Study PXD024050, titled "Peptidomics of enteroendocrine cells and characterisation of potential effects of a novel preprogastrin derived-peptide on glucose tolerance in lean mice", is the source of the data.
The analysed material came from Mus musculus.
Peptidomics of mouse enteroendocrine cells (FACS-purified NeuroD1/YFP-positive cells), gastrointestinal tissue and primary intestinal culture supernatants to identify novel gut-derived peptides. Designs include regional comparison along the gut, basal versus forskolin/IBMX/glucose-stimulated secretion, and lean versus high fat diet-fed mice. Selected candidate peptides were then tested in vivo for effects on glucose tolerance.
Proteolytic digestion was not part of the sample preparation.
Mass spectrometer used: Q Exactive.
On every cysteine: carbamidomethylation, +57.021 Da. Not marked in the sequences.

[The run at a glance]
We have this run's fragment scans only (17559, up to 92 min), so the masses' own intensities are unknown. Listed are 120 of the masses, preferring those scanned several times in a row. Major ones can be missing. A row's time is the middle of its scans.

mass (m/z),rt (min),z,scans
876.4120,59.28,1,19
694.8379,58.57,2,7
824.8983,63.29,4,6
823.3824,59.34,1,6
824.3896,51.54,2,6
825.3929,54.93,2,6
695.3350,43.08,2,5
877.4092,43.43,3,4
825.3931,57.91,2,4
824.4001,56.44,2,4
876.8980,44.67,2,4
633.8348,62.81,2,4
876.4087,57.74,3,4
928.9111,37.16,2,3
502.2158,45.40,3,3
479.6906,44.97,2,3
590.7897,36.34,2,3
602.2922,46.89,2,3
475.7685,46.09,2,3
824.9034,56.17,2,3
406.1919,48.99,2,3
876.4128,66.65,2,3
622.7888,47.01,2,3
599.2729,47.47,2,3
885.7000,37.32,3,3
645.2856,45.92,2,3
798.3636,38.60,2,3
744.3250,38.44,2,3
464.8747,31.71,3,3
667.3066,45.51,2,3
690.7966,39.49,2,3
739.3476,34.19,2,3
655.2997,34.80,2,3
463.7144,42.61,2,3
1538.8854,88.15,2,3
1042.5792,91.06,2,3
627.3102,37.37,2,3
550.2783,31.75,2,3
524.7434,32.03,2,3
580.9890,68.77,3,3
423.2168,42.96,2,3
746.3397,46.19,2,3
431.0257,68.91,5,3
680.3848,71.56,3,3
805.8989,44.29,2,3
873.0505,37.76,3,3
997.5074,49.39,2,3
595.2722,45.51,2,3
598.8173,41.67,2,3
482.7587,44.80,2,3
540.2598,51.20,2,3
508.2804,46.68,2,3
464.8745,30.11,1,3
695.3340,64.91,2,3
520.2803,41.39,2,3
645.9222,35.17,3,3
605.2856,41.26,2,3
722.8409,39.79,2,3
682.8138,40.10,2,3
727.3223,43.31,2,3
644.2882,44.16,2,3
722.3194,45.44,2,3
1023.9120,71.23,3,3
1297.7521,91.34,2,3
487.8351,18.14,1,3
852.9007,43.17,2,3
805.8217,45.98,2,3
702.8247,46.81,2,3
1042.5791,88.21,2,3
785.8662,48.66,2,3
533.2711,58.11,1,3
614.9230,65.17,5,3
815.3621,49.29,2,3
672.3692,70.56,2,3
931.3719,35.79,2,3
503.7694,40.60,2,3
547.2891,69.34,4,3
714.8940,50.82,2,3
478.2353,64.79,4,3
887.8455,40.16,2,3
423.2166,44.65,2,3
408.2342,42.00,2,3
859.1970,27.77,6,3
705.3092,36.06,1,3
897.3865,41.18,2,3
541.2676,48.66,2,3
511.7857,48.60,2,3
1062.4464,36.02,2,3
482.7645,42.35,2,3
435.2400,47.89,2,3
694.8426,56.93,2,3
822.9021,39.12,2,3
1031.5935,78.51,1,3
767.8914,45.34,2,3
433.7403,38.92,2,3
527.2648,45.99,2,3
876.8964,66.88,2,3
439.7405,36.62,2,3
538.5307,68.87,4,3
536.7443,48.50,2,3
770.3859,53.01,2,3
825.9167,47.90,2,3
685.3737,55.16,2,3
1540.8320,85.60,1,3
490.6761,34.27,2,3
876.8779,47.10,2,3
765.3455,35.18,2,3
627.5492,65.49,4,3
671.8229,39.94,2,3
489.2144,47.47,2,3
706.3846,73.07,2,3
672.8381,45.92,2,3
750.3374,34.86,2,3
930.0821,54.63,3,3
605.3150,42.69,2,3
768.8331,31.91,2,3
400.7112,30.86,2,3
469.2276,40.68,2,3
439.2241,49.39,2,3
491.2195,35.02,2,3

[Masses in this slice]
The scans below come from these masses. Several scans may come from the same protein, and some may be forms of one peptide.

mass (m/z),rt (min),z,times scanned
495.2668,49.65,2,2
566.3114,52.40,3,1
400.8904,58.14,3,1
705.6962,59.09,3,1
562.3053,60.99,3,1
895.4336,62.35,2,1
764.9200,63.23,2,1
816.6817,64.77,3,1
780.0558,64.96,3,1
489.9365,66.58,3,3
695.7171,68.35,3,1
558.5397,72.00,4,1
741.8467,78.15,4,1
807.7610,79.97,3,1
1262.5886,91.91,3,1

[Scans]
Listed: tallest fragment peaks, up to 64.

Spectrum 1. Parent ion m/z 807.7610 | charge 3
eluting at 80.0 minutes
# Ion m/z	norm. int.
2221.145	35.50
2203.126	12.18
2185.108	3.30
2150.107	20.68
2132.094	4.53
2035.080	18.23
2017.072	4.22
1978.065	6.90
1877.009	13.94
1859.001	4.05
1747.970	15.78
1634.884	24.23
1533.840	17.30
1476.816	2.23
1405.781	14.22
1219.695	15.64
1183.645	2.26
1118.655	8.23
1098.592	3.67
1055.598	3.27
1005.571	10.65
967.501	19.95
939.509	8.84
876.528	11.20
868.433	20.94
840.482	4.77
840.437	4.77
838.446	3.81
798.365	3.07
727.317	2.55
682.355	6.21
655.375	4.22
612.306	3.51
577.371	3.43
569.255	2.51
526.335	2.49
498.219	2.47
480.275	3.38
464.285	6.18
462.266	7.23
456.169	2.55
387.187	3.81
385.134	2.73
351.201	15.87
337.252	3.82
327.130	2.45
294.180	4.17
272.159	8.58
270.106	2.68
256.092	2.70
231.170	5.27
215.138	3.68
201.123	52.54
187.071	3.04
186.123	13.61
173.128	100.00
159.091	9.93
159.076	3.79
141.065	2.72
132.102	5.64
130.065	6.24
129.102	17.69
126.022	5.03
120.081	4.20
Peak annotations: 120.08: imm. F | 141.07: internal-GT-H2O | 159.08: internal-GT | 159.09: imm. W | 173.13: a2 | 186.12: internal-GK | 187.07: internal-AD | 201.12: b2 | 215.14: internal-LT | 272.16: b3 | 294.18: y2 | 351.20: y3 | 387.19: b4 | 464.29: y4 | 577.37: y5 | 876.53: y8 | 1005.57: y9 | 1118.66: y10 | 1219.70: y11 | 1405.78: y12 | 1476.82: y13 | 1533.84: y14 | 1634.88: y15 | 1747.97: y16 | 1859.00: y17-H2O | 1877.01: y17 | 1978.07: y18 | 2017.07: y19-H2O | 2035.08: y19 | 2132.09: y20-H2O | 2150.11: y20 | 2203.13: y21-H2O | 2221.15: y21
Match: SLADGTELTGAWTIEGNKLIGKF
Probability correct: 99%
Protein: Fatty acid-binding protein, intestinal (Fabp2, P55050)

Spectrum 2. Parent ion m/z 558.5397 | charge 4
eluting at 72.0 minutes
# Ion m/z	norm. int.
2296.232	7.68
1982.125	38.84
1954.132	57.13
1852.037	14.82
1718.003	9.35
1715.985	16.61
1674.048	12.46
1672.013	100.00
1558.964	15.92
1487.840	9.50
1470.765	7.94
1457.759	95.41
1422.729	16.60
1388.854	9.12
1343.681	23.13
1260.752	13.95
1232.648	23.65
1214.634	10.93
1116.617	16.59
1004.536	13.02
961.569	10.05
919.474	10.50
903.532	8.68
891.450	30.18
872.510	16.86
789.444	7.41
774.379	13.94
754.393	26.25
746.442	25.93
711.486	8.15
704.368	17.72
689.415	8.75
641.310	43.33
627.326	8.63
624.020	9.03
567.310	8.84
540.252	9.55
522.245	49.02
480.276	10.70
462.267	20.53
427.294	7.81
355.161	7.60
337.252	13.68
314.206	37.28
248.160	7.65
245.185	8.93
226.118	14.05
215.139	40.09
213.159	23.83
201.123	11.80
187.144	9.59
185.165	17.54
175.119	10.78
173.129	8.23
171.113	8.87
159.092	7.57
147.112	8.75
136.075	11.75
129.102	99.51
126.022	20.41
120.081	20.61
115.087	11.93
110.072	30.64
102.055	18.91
Peak annotations: 102.06: imm. E | 110.07: imm. H | 175.12: y1 | 355.16: internal-EPQ | 567.31: internal-PQEVL | 627.33: b6-H2O | 641.31: y6 | 704.37: internal-PQEVLH | 754.39: y7 | 774.38: b7 | 891.45: y8 | 1004.54: y9 | 1214.63: y11-H2O | 1232.65: y11 | 1343.68: y12-NH3 | 1457.76: y13
Match: KMNLASEPQEVLHIGSAHNR
Probability correct: 90%
Protein: PDZ and LIM domain protein 1 (Pdlim1, O70400)

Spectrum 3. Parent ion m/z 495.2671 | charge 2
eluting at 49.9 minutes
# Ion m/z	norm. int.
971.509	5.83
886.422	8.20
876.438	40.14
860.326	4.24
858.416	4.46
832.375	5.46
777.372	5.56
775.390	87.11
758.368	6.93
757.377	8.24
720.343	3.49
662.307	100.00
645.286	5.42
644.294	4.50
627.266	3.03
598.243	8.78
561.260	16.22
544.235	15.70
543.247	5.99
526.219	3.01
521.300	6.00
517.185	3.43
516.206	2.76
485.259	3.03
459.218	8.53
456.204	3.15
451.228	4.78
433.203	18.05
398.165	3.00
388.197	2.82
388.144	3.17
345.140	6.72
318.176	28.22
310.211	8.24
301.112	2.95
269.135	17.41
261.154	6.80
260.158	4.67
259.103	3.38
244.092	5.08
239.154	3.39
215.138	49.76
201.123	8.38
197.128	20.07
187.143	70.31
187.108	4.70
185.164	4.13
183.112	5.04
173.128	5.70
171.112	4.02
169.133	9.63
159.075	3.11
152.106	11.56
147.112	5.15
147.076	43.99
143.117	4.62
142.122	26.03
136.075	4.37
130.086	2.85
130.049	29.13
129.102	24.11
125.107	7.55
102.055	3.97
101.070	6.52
Peak annotations: 101.07: imm. Q | 129.10: y1-H2O | 130.09: y1-NH3 | 147.11: y1 | 187.14: a2 | 197.13: b2-H2O | 215.14: b2 | 244.09: internal-QD | 261.15: y2 | 301.11: internal-QDG | 310.21: b3-H2O | 318.18: y3 | 345.14: internal-TQD | 388.20: y7²⁺ | 433.20: y4 | 543.25: y5-H2O | 544.24: y5-NH3 | 561.26: y5 | 644.29: y6-H2O | 645.29: y6-NH3 | 662.31: y6 | 757.38: y7-H2O | 758.37: y7-NH3 | 775.39: y7 | 876.44: y8
Match: LTITQDGNK
Probability correct: 99%
Protein: Fatty acid-binding protein, intestinal (Fabp2, P55050)

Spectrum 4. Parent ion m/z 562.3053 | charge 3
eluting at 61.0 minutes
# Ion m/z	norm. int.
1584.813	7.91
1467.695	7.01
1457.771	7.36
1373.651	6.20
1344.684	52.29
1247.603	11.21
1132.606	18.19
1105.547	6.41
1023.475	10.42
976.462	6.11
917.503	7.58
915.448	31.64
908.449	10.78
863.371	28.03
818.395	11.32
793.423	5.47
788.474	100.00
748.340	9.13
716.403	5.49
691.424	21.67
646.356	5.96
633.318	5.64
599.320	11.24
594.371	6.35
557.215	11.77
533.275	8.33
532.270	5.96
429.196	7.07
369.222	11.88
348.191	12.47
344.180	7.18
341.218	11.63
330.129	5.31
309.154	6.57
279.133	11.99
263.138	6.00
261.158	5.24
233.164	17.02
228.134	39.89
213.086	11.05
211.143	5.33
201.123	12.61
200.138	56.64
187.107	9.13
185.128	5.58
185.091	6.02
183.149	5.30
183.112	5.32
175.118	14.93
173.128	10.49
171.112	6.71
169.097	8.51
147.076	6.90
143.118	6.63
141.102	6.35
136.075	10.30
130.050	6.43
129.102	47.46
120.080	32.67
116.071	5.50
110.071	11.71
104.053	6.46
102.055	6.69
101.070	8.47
Peak annotations: 102.06: imm. E | 175.12: y1 | 183.15: internal-IP-CO | 185.09: internal-PD-CO | 200.14: a2 | 211.14: internal-IP | 213.09: internal-PD | 228.13: b2 | 341.22: b3 | 369.22: y3 | 557.22: internal-PDSGAE | 594.37: y5 | 691.42: y6 | 788.47: y7 | 976.46: b10-H2O | 1132.61: y11 | 1344.68: y13 | 1457.77: y14
Match: NIIPDSGAEPPPKPPR
Probability correct: 99%
Protein: [F-actin]-monooxygenase MICAL1 (Mical1, Q8VDP3)

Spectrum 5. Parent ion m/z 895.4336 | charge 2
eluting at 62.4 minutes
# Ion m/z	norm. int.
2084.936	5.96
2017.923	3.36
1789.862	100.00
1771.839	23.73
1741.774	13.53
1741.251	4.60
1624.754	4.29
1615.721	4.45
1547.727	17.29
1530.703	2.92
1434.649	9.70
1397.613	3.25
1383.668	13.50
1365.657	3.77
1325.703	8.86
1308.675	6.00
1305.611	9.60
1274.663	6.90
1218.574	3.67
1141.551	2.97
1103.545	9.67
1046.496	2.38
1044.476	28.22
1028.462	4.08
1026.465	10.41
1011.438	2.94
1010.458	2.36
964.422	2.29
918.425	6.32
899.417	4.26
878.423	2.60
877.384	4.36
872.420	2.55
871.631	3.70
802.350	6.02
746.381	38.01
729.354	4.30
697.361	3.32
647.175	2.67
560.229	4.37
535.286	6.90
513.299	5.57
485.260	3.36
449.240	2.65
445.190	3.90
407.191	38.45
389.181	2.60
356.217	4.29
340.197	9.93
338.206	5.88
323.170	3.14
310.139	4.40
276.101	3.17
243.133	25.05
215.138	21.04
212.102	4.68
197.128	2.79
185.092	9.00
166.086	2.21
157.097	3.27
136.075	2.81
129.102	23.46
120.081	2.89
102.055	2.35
Peak annotations: 102.06: a1 | 120.08: imm. F | 157.10: internal-PS-CO | 166.09: y1 | 185.09: internal-PS | 212.10: internal-PN | 215.14: a2 | 243.13: b2 | 310.14: y3 | 338.21: b3-H2O | 340.20: internal-PNK | 356.22: b3 | 389.18: y4-H2O | 407.19: y4 | 445.19: internal-LESD | 485.26: b4 | 535.29: y5 | 729.35: y7-NH3 | 746.38: y7 | 918.43: y9 | 1026.47: b10-H2O | 1044.48: b10 | 1103.55: y11 | 1218.57: y12 | 1305.61: y13 | 1365.66: b13-H2O | 1383.67: b13 | 1434.65: y14 | 1530.70: y15-NH3 | 1547.73: y15 | 1789.86: p
Match: EILESDGKGDPNKPSGF
Probability correct: 99%
Protein: PDZ and LIM domain protein 1 (Pdlim1, O70400)

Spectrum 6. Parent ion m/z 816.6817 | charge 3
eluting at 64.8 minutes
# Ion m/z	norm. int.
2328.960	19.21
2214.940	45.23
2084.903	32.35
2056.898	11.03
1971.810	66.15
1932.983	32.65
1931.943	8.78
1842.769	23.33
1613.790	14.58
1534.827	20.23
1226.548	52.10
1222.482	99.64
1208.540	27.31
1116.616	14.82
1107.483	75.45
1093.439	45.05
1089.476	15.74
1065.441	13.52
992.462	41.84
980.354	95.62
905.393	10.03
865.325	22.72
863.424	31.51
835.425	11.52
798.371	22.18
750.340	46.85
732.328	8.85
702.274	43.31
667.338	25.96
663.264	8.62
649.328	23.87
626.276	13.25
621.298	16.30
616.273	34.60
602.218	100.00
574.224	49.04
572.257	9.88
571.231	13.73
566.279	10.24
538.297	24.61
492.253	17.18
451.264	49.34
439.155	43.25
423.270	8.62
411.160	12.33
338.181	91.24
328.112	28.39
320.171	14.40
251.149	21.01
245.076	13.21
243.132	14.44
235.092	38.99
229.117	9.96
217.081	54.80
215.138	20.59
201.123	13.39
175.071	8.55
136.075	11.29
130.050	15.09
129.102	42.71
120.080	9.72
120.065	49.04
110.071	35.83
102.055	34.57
Peak annotations: 102.06: y1-H2O | 110.07: imm. H | 120.07: y1 | 120.08: imm. F | 175.07: a2 | 201.12: internal-TV | 215.14: internal-LE-CO | 217.08: y2-H2O | 229.12: internal-DL | 235.09: y2 | 243.13: internal-LE | 245.08: internal-ED | 320.17: internal-TVH-H2O | 338.18: internal-TVH | 492.25: internal-PGTVH | 621.30: internal-PGTVHE | 865.33: b7 | 980.35: b8 | 1065.44: a9 | 1093.44: b9 | 1107.48: b19²⁺ | 1208.54: y11-H2O | 1222.48: b10 | 1226.55: y11 | 1842.77: b16 | 1971.81: b17 | 2056.90: a18 | 2084.90: b18 | 2328.96: b20
Match: DSDDRFEDLEPGTVHEEIEDT
Probability correct: 90%
Protein: Aspartyl/asparaginyl beta-hydroxylase (Asph, Q8BSY0)

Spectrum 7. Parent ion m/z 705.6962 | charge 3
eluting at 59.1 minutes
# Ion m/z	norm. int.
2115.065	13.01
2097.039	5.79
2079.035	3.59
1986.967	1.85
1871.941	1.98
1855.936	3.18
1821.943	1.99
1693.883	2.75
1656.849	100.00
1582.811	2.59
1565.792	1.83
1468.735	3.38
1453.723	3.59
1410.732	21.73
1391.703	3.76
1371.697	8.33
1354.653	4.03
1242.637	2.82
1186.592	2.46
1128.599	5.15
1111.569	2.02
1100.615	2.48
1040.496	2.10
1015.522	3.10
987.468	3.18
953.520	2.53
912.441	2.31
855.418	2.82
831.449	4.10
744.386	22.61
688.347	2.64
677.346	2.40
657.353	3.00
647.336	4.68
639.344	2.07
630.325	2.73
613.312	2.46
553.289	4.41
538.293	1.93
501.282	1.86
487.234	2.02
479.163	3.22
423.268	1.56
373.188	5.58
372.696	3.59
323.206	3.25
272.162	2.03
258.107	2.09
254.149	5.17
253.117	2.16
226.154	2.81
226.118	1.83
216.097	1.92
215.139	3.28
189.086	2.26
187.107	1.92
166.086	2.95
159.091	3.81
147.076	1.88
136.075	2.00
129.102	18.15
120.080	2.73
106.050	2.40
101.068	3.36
Peak annotations: 106.05: y1 | 189.09: y2-H2O | 323.21: internal-PPK | 372.70: y7²⁺ | 373.19: internal-MLQ | 501.28: b4 | 538.29: internal-PPKQS | 630.33: b5 | 639.34: internal-PPKQST | 647.34: y6 | 677.35: b11-H2O²⁺ | 744.39: y7 | 855.42: y8-H2O | 987.47: y9 | 1015.52: b8 | 1100.62: a9 | 1111.57: b9-NH3 | 1128.60: b9 | 1242.64: b10 | 1354.65: b11-NH3 | 1371.70: b11 | 1468.74: b12 | 1565.79: b13 | 1693.88: b14 | 1821.94: b15 | 1855.94: y16 | 1986.97: y17 | 2115.07: p
Match: KMLQEKQELNEPPKQSTS
Probability correct: 99%
Protein: PDZ and LIM domain protein 1 (Pdlim1, O70400)

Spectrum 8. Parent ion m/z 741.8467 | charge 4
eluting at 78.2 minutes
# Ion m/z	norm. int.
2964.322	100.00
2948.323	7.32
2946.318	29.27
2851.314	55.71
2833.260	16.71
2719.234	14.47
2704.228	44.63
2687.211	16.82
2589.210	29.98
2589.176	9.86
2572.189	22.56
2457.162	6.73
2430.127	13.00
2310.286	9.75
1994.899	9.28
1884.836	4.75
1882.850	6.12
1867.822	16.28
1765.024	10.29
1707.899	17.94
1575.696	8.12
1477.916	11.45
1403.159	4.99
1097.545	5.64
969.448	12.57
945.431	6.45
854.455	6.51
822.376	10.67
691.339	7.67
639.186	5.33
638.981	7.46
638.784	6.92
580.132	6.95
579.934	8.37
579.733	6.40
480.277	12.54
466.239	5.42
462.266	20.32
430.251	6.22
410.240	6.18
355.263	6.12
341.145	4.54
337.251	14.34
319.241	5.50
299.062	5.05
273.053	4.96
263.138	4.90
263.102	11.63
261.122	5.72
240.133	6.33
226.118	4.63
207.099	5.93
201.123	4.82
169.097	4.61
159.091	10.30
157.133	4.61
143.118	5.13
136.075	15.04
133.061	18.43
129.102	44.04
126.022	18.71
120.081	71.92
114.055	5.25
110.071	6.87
Peak annotations: 114.06: b1 | 120.08: imm. F | 133.06: y1 | 136.08: imm. Y | 159.09: imm. W | 261.12: b2 | 263.10: internal-FD | 691.34: y6 | 822.38: y7 | 969.45: y8 | 1097.55: y9 | 1575.70: b13 | 1867.82: b15 | 2572.19: y21-NH3 | 2589.21: y21 | 2687.21: y22-NH3 | 2704.23: y22 | 2719.23: b22 | 2833.26: y23-H2O | 2851.31: y23
Match: (ac)-AFDGTWKVDRNENYEKFMEKMGIN
Probability correct: 90%
Protein: Fatty acid-binding protein, intestinal (Fabp2, P55050)

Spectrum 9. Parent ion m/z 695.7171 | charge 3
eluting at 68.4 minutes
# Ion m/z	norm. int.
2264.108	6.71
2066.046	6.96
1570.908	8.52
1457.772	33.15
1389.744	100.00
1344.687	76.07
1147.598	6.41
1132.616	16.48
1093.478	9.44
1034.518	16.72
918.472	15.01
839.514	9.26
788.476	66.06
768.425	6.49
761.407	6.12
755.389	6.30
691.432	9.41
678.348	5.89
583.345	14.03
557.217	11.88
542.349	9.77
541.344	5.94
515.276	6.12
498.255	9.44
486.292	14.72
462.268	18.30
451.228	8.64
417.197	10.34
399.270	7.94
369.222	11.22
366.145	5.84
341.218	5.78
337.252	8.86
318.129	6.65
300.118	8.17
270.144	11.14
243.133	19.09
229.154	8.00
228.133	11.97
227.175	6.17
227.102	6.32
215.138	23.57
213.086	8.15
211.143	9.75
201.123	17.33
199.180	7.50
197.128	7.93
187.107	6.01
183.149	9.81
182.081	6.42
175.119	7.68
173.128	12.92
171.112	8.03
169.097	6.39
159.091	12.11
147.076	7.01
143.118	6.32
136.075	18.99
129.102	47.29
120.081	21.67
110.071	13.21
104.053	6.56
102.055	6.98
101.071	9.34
Against scan 4, this peptide measures about 400.24 Da heavier. Recurring here: scan 4's y1, y3, y6, y7, y11, y13 and y14.
Peak annotations: 102.06: imm. E | 173.13: a2 | 175.12: y1 | 201.12: b2 | 270.14: b3-H2O | 300.12: internal-PDS | 341.22: internal-LNI | 369.22: y3 | 498.26: b5-NH3 | 515.28: b5 | 557.22: internal-PDSGAE | 691.43: y6 | 788.48: y7 | 1132.62: y11 | 1344.69: y13 | 1457.77: y14
Match: LSSLNIIPDSGAEPPPKPPR
Probability correct: 90%
Protein: [F-actin]-monooxygenase MICAL1 (Mical1, Q8VDP3)

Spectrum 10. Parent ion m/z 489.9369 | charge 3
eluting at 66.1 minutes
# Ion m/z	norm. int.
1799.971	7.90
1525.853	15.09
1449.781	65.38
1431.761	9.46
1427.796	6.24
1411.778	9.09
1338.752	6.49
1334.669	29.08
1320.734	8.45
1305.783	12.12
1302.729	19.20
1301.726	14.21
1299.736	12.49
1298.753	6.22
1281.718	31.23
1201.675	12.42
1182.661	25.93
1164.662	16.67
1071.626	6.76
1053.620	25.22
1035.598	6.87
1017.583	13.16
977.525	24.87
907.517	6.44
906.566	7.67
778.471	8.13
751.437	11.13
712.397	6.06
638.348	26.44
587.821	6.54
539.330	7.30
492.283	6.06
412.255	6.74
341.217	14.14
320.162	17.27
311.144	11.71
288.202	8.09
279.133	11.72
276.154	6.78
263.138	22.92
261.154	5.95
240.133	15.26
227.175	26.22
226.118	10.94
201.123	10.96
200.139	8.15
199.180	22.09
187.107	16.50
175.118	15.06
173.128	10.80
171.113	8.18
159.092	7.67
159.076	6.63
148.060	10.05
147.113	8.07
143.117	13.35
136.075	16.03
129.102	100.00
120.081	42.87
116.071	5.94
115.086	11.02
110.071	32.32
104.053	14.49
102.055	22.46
Peak annotations: 102.06: a1 | 120.08: imm. F | 148.06: y1 | 159.08: a2 | 276.15: y2 | 587.82: b10-H2O²⁺ | 1035.60: y8-H2O | 1053.62: y8 | 1164.66: y9-H2O | 1182.66: y9 | 1281.72: y10 | 1302.73: b11-H2O | 1320.73: b11 | 1338.75: y11
Match: EGVEAKRFFKKE
Probability correct: 99%
Protein: Fatty acid-binding protein, intestinal (Fabp2, P55050)

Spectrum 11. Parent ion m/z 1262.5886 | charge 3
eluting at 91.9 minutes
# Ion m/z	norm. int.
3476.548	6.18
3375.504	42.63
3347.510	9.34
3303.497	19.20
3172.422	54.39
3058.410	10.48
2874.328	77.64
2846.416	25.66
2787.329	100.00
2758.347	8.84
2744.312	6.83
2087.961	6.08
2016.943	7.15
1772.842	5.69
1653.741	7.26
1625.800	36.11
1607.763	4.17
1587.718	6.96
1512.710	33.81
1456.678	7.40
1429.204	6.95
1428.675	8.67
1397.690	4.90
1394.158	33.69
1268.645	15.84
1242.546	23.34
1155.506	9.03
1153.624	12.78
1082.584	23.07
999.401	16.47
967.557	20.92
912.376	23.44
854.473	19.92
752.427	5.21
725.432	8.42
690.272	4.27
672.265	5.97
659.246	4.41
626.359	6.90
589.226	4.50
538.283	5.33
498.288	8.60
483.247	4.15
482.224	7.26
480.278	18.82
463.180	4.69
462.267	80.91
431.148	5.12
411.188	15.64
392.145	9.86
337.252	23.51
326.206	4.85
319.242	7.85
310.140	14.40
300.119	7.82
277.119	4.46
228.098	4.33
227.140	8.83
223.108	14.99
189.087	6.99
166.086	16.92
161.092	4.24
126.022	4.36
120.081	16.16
Peak annotations: none
Match: no confident match

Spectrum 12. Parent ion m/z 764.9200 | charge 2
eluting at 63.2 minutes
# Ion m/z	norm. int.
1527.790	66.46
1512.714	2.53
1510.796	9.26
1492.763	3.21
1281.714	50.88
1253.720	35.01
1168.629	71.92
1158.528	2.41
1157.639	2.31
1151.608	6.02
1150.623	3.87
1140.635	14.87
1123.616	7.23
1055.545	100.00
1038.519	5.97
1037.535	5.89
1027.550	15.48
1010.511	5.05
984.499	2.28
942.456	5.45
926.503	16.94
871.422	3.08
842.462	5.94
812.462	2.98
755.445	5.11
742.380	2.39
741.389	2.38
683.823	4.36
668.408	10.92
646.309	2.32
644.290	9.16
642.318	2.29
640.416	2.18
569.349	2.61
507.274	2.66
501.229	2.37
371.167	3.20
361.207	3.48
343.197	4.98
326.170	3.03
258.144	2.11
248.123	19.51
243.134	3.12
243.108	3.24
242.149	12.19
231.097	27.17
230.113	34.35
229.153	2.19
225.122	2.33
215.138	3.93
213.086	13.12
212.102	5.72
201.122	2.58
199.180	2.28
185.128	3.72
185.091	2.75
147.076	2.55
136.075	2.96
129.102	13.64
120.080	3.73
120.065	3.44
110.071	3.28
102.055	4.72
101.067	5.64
Peak annotations: 102.06: y1-H2O | 120.07: y1 | 185.13: b2 | 215.14: internal-EL-CO | 225.12: internal-EL-H2O | 230.11: y2-H2O | 231.10: y2-NH3 | 242.15: internal-IQ | 243.13: internal-EL | 248.12: y2 | 343.20: y3-H2O | 361.21: y3 | 640.42: a6 | 668.41: b6 | 755.45: b7 | 812.46: b8 | 926.50: b9 | 1027.55: a10 | 1037.54: b10-H2O | 1038.52: b10-NH3 | 1055.55: b10 | 1140.64: a11 | 1150.62: b11-H2O | 1151.61: b11-NH3 | 1168.63: b11 | 1253.72: a12 | 1281.71: b12
Match: IAVREVSGNELIQT
Probability correct: 99%
Protein: Fatty acid-binding protein, intestinal (Fabp2, P55050)

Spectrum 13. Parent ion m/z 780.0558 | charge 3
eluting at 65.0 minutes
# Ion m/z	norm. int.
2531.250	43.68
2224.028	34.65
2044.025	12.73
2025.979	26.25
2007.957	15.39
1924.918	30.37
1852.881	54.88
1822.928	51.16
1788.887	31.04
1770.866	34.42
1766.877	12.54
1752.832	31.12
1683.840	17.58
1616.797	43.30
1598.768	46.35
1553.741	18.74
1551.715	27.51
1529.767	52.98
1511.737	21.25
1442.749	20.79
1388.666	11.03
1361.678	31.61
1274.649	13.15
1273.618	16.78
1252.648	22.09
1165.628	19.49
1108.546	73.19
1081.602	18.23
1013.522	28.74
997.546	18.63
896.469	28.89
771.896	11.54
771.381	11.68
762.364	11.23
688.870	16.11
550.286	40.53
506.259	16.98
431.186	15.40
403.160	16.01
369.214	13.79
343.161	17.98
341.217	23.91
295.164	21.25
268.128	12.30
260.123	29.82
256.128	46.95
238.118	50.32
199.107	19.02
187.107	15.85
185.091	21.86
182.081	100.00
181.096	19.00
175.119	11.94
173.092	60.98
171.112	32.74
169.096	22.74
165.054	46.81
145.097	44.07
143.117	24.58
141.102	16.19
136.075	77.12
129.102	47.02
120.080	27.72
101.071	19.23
Peak annotations: 101.07: imm. Q | 136.08: imm. Y | 145.10: a2 | 173.09: b2 | 182.08: y1 | 238.12: internal-ASP-H2O | 256.13: internal-ASP | 260.12: b3 | 295.16: y2 | 369.21: internal-PTGL | 550.29: y5 | 1081.60: b11 | 1165.63: b12-NH3 | 1683.84: b16-H2O | 1770.87: b17-H2O | 1788.89: b17 | 2025.98: b20-H2O
Match: TASPAPSTRVITNQYNSPTGLY
Probability correct: 90%
Protein: PDZ and LIM domain protein 1 (Pdlim1, O70400)
Likely co-fragmented peptide: IGGDAATTVNNNTPDFGFGGQKR (3+), giving 171.11: b2 | 175.12: y1 | 343.16: b4 | 896.47: y8 | 1108.55: y10 | 1852.88: y17 | 2224.03: y22

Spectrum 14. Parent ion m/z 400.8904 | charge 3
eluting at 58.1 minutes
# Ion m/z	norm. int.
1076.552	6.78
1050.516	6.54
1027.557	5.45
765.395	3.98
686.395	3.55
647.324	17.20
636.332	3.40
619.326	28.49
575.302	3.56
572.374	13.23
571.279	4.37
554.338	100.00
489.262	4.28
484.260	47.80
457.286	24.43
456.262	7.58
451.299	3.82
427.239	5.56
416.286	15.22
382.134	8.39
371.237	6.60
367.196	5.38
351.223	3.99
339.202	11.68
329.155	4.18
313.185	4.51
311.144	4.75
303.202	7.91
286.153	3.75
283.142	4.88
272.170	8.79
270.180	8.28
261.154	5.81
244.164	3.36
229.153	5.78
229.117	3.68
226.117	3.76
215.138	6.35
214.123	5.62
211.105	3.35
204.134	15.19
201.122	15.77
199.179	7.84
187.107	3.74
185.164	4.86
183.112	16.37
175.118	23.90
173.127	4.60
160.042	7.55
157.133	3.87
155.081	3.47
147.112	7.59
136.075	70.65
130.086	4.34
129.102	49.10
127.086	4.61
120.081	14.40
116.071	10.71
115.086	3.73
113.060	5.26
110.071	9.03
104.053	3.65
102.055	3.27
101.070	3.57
Peak annotations: 129.10: y1-H2O | 130.09: y1-NH3 | 147.11: y1 | 173.13: a2 | 183.11: b2-H2O | 187.11: y2-NH3 | 201.12: b2 | 204.13: y2
Match: TVTALVGPNGSGK
Probability correct: 90%
Protein: Antigen peptide transporter 1 (Tap1, P21958) (or a close relative)

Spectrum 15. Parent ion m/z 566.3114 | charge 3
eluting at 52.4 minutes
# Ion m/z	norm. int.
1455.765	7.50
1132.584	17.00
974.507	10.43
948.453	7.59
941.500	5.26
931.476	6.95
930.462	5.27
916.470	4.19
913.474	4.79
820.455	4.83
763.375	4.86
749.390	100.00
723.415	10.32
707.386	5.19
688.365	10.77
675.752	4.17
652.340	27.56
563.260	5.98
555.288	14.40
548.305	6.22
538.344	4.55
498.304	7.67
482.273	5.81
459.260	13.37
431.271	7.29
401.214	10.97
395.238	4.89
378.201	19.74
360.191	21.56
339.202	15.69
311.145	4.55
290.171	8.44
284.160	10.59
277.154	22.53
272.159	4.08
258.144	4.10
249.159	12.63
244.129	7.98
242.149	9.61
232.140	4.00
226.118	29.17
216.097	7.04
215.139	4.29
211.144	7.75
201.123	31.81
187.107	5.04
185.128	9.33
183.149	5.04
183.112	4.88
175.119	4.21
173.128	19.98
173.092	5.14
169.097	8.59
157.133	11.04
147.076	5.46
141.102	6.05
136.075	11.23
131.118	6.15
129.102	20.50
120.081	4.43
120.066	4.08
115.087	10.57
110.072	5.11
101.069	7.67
Peak annotations: 101.07: imm. Q | 175.12: y1 | 232.14: y2 | 242.15: b2 | 482.27: internal-QKQP | 498.30: b4 | 555.29: y5 | 652.34: y6 | 723.42: b6 | 749.39: y7 | 820.46: b7 | 974.51: y9 | 1455.77: y13
Match: LQKQPQPQPPPPEGR
Probability correct: 99%
Protein: Methionine--tRNA ligase, cytoplasmic (Mars1, Q68FL6)

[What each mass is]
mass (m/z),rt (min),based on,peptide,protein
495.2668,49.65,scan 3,LTITQDGNK,Fabp2
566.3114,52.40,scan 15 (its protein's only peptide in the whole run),LQKQPQPQPPPPEGR,Mars1 (rests on one peptide)
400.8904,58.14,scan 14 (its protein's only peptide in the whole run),TVTALVGPNGSGK,Tap1 (or a close relative) (rests on one peptide)
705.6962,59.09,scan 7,KMLQEKQELNEPPKQSTS,Pdlim1
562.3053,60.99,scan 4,NIIPDSGAEPPPKPPR,Mical1
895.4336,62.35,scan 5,EILESDGKGDPNKPSGF,Pdlim1
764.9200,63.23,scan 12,IAVREVSGNELIQT,Fabp2
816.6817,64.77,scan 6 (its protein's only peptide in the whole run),DSDDRFEDLEPGTVHEEIEDT,Asph (rests on one peptide)
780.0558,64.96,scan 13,TASPAPSTRVITNQYNSPTGLY,Pdlim1
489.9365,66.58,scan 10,EGVEAKRFFKKE,Fabp2
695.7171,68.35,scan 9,LSSLNIIPDSGAEPPPKPPR,Mical1
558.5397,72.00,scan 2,KMNLASEPQEVLHIGSAHNR,Pdlim1
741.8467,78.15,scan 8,(ac)-AFDGTWKVDRNENYEKFMEKMGIN,Fabp2
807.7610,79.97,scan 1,SLADGTELTGAWTIEGNKLIGKF,Fabp2
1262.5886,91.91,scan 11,unassigned,-

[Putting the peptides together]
- Scans 1, 3, 8, 10 and 12: 5 peptides of Fatty acid-binding protein, intestinal (Fabp2, P55050). These scans cover residues 2-25, 39-47, 72-94, 104-117 and 121-132 of its 132 residues.
- Scans 2, 5, 7 and 13: 4 peptides of PDZ and LIM domain protein 1 (Pdlim1, O70400). These scans cover residues 103-122, 128-149, 196-213 and 219-235 of its 327 residues.
- Scans 4 and 9: 2 peptides of [F-actin]-monooxygenase MICAL1 (Mical1, Q8VDP3). These scans cover residues 800-819 of its 1048 residues.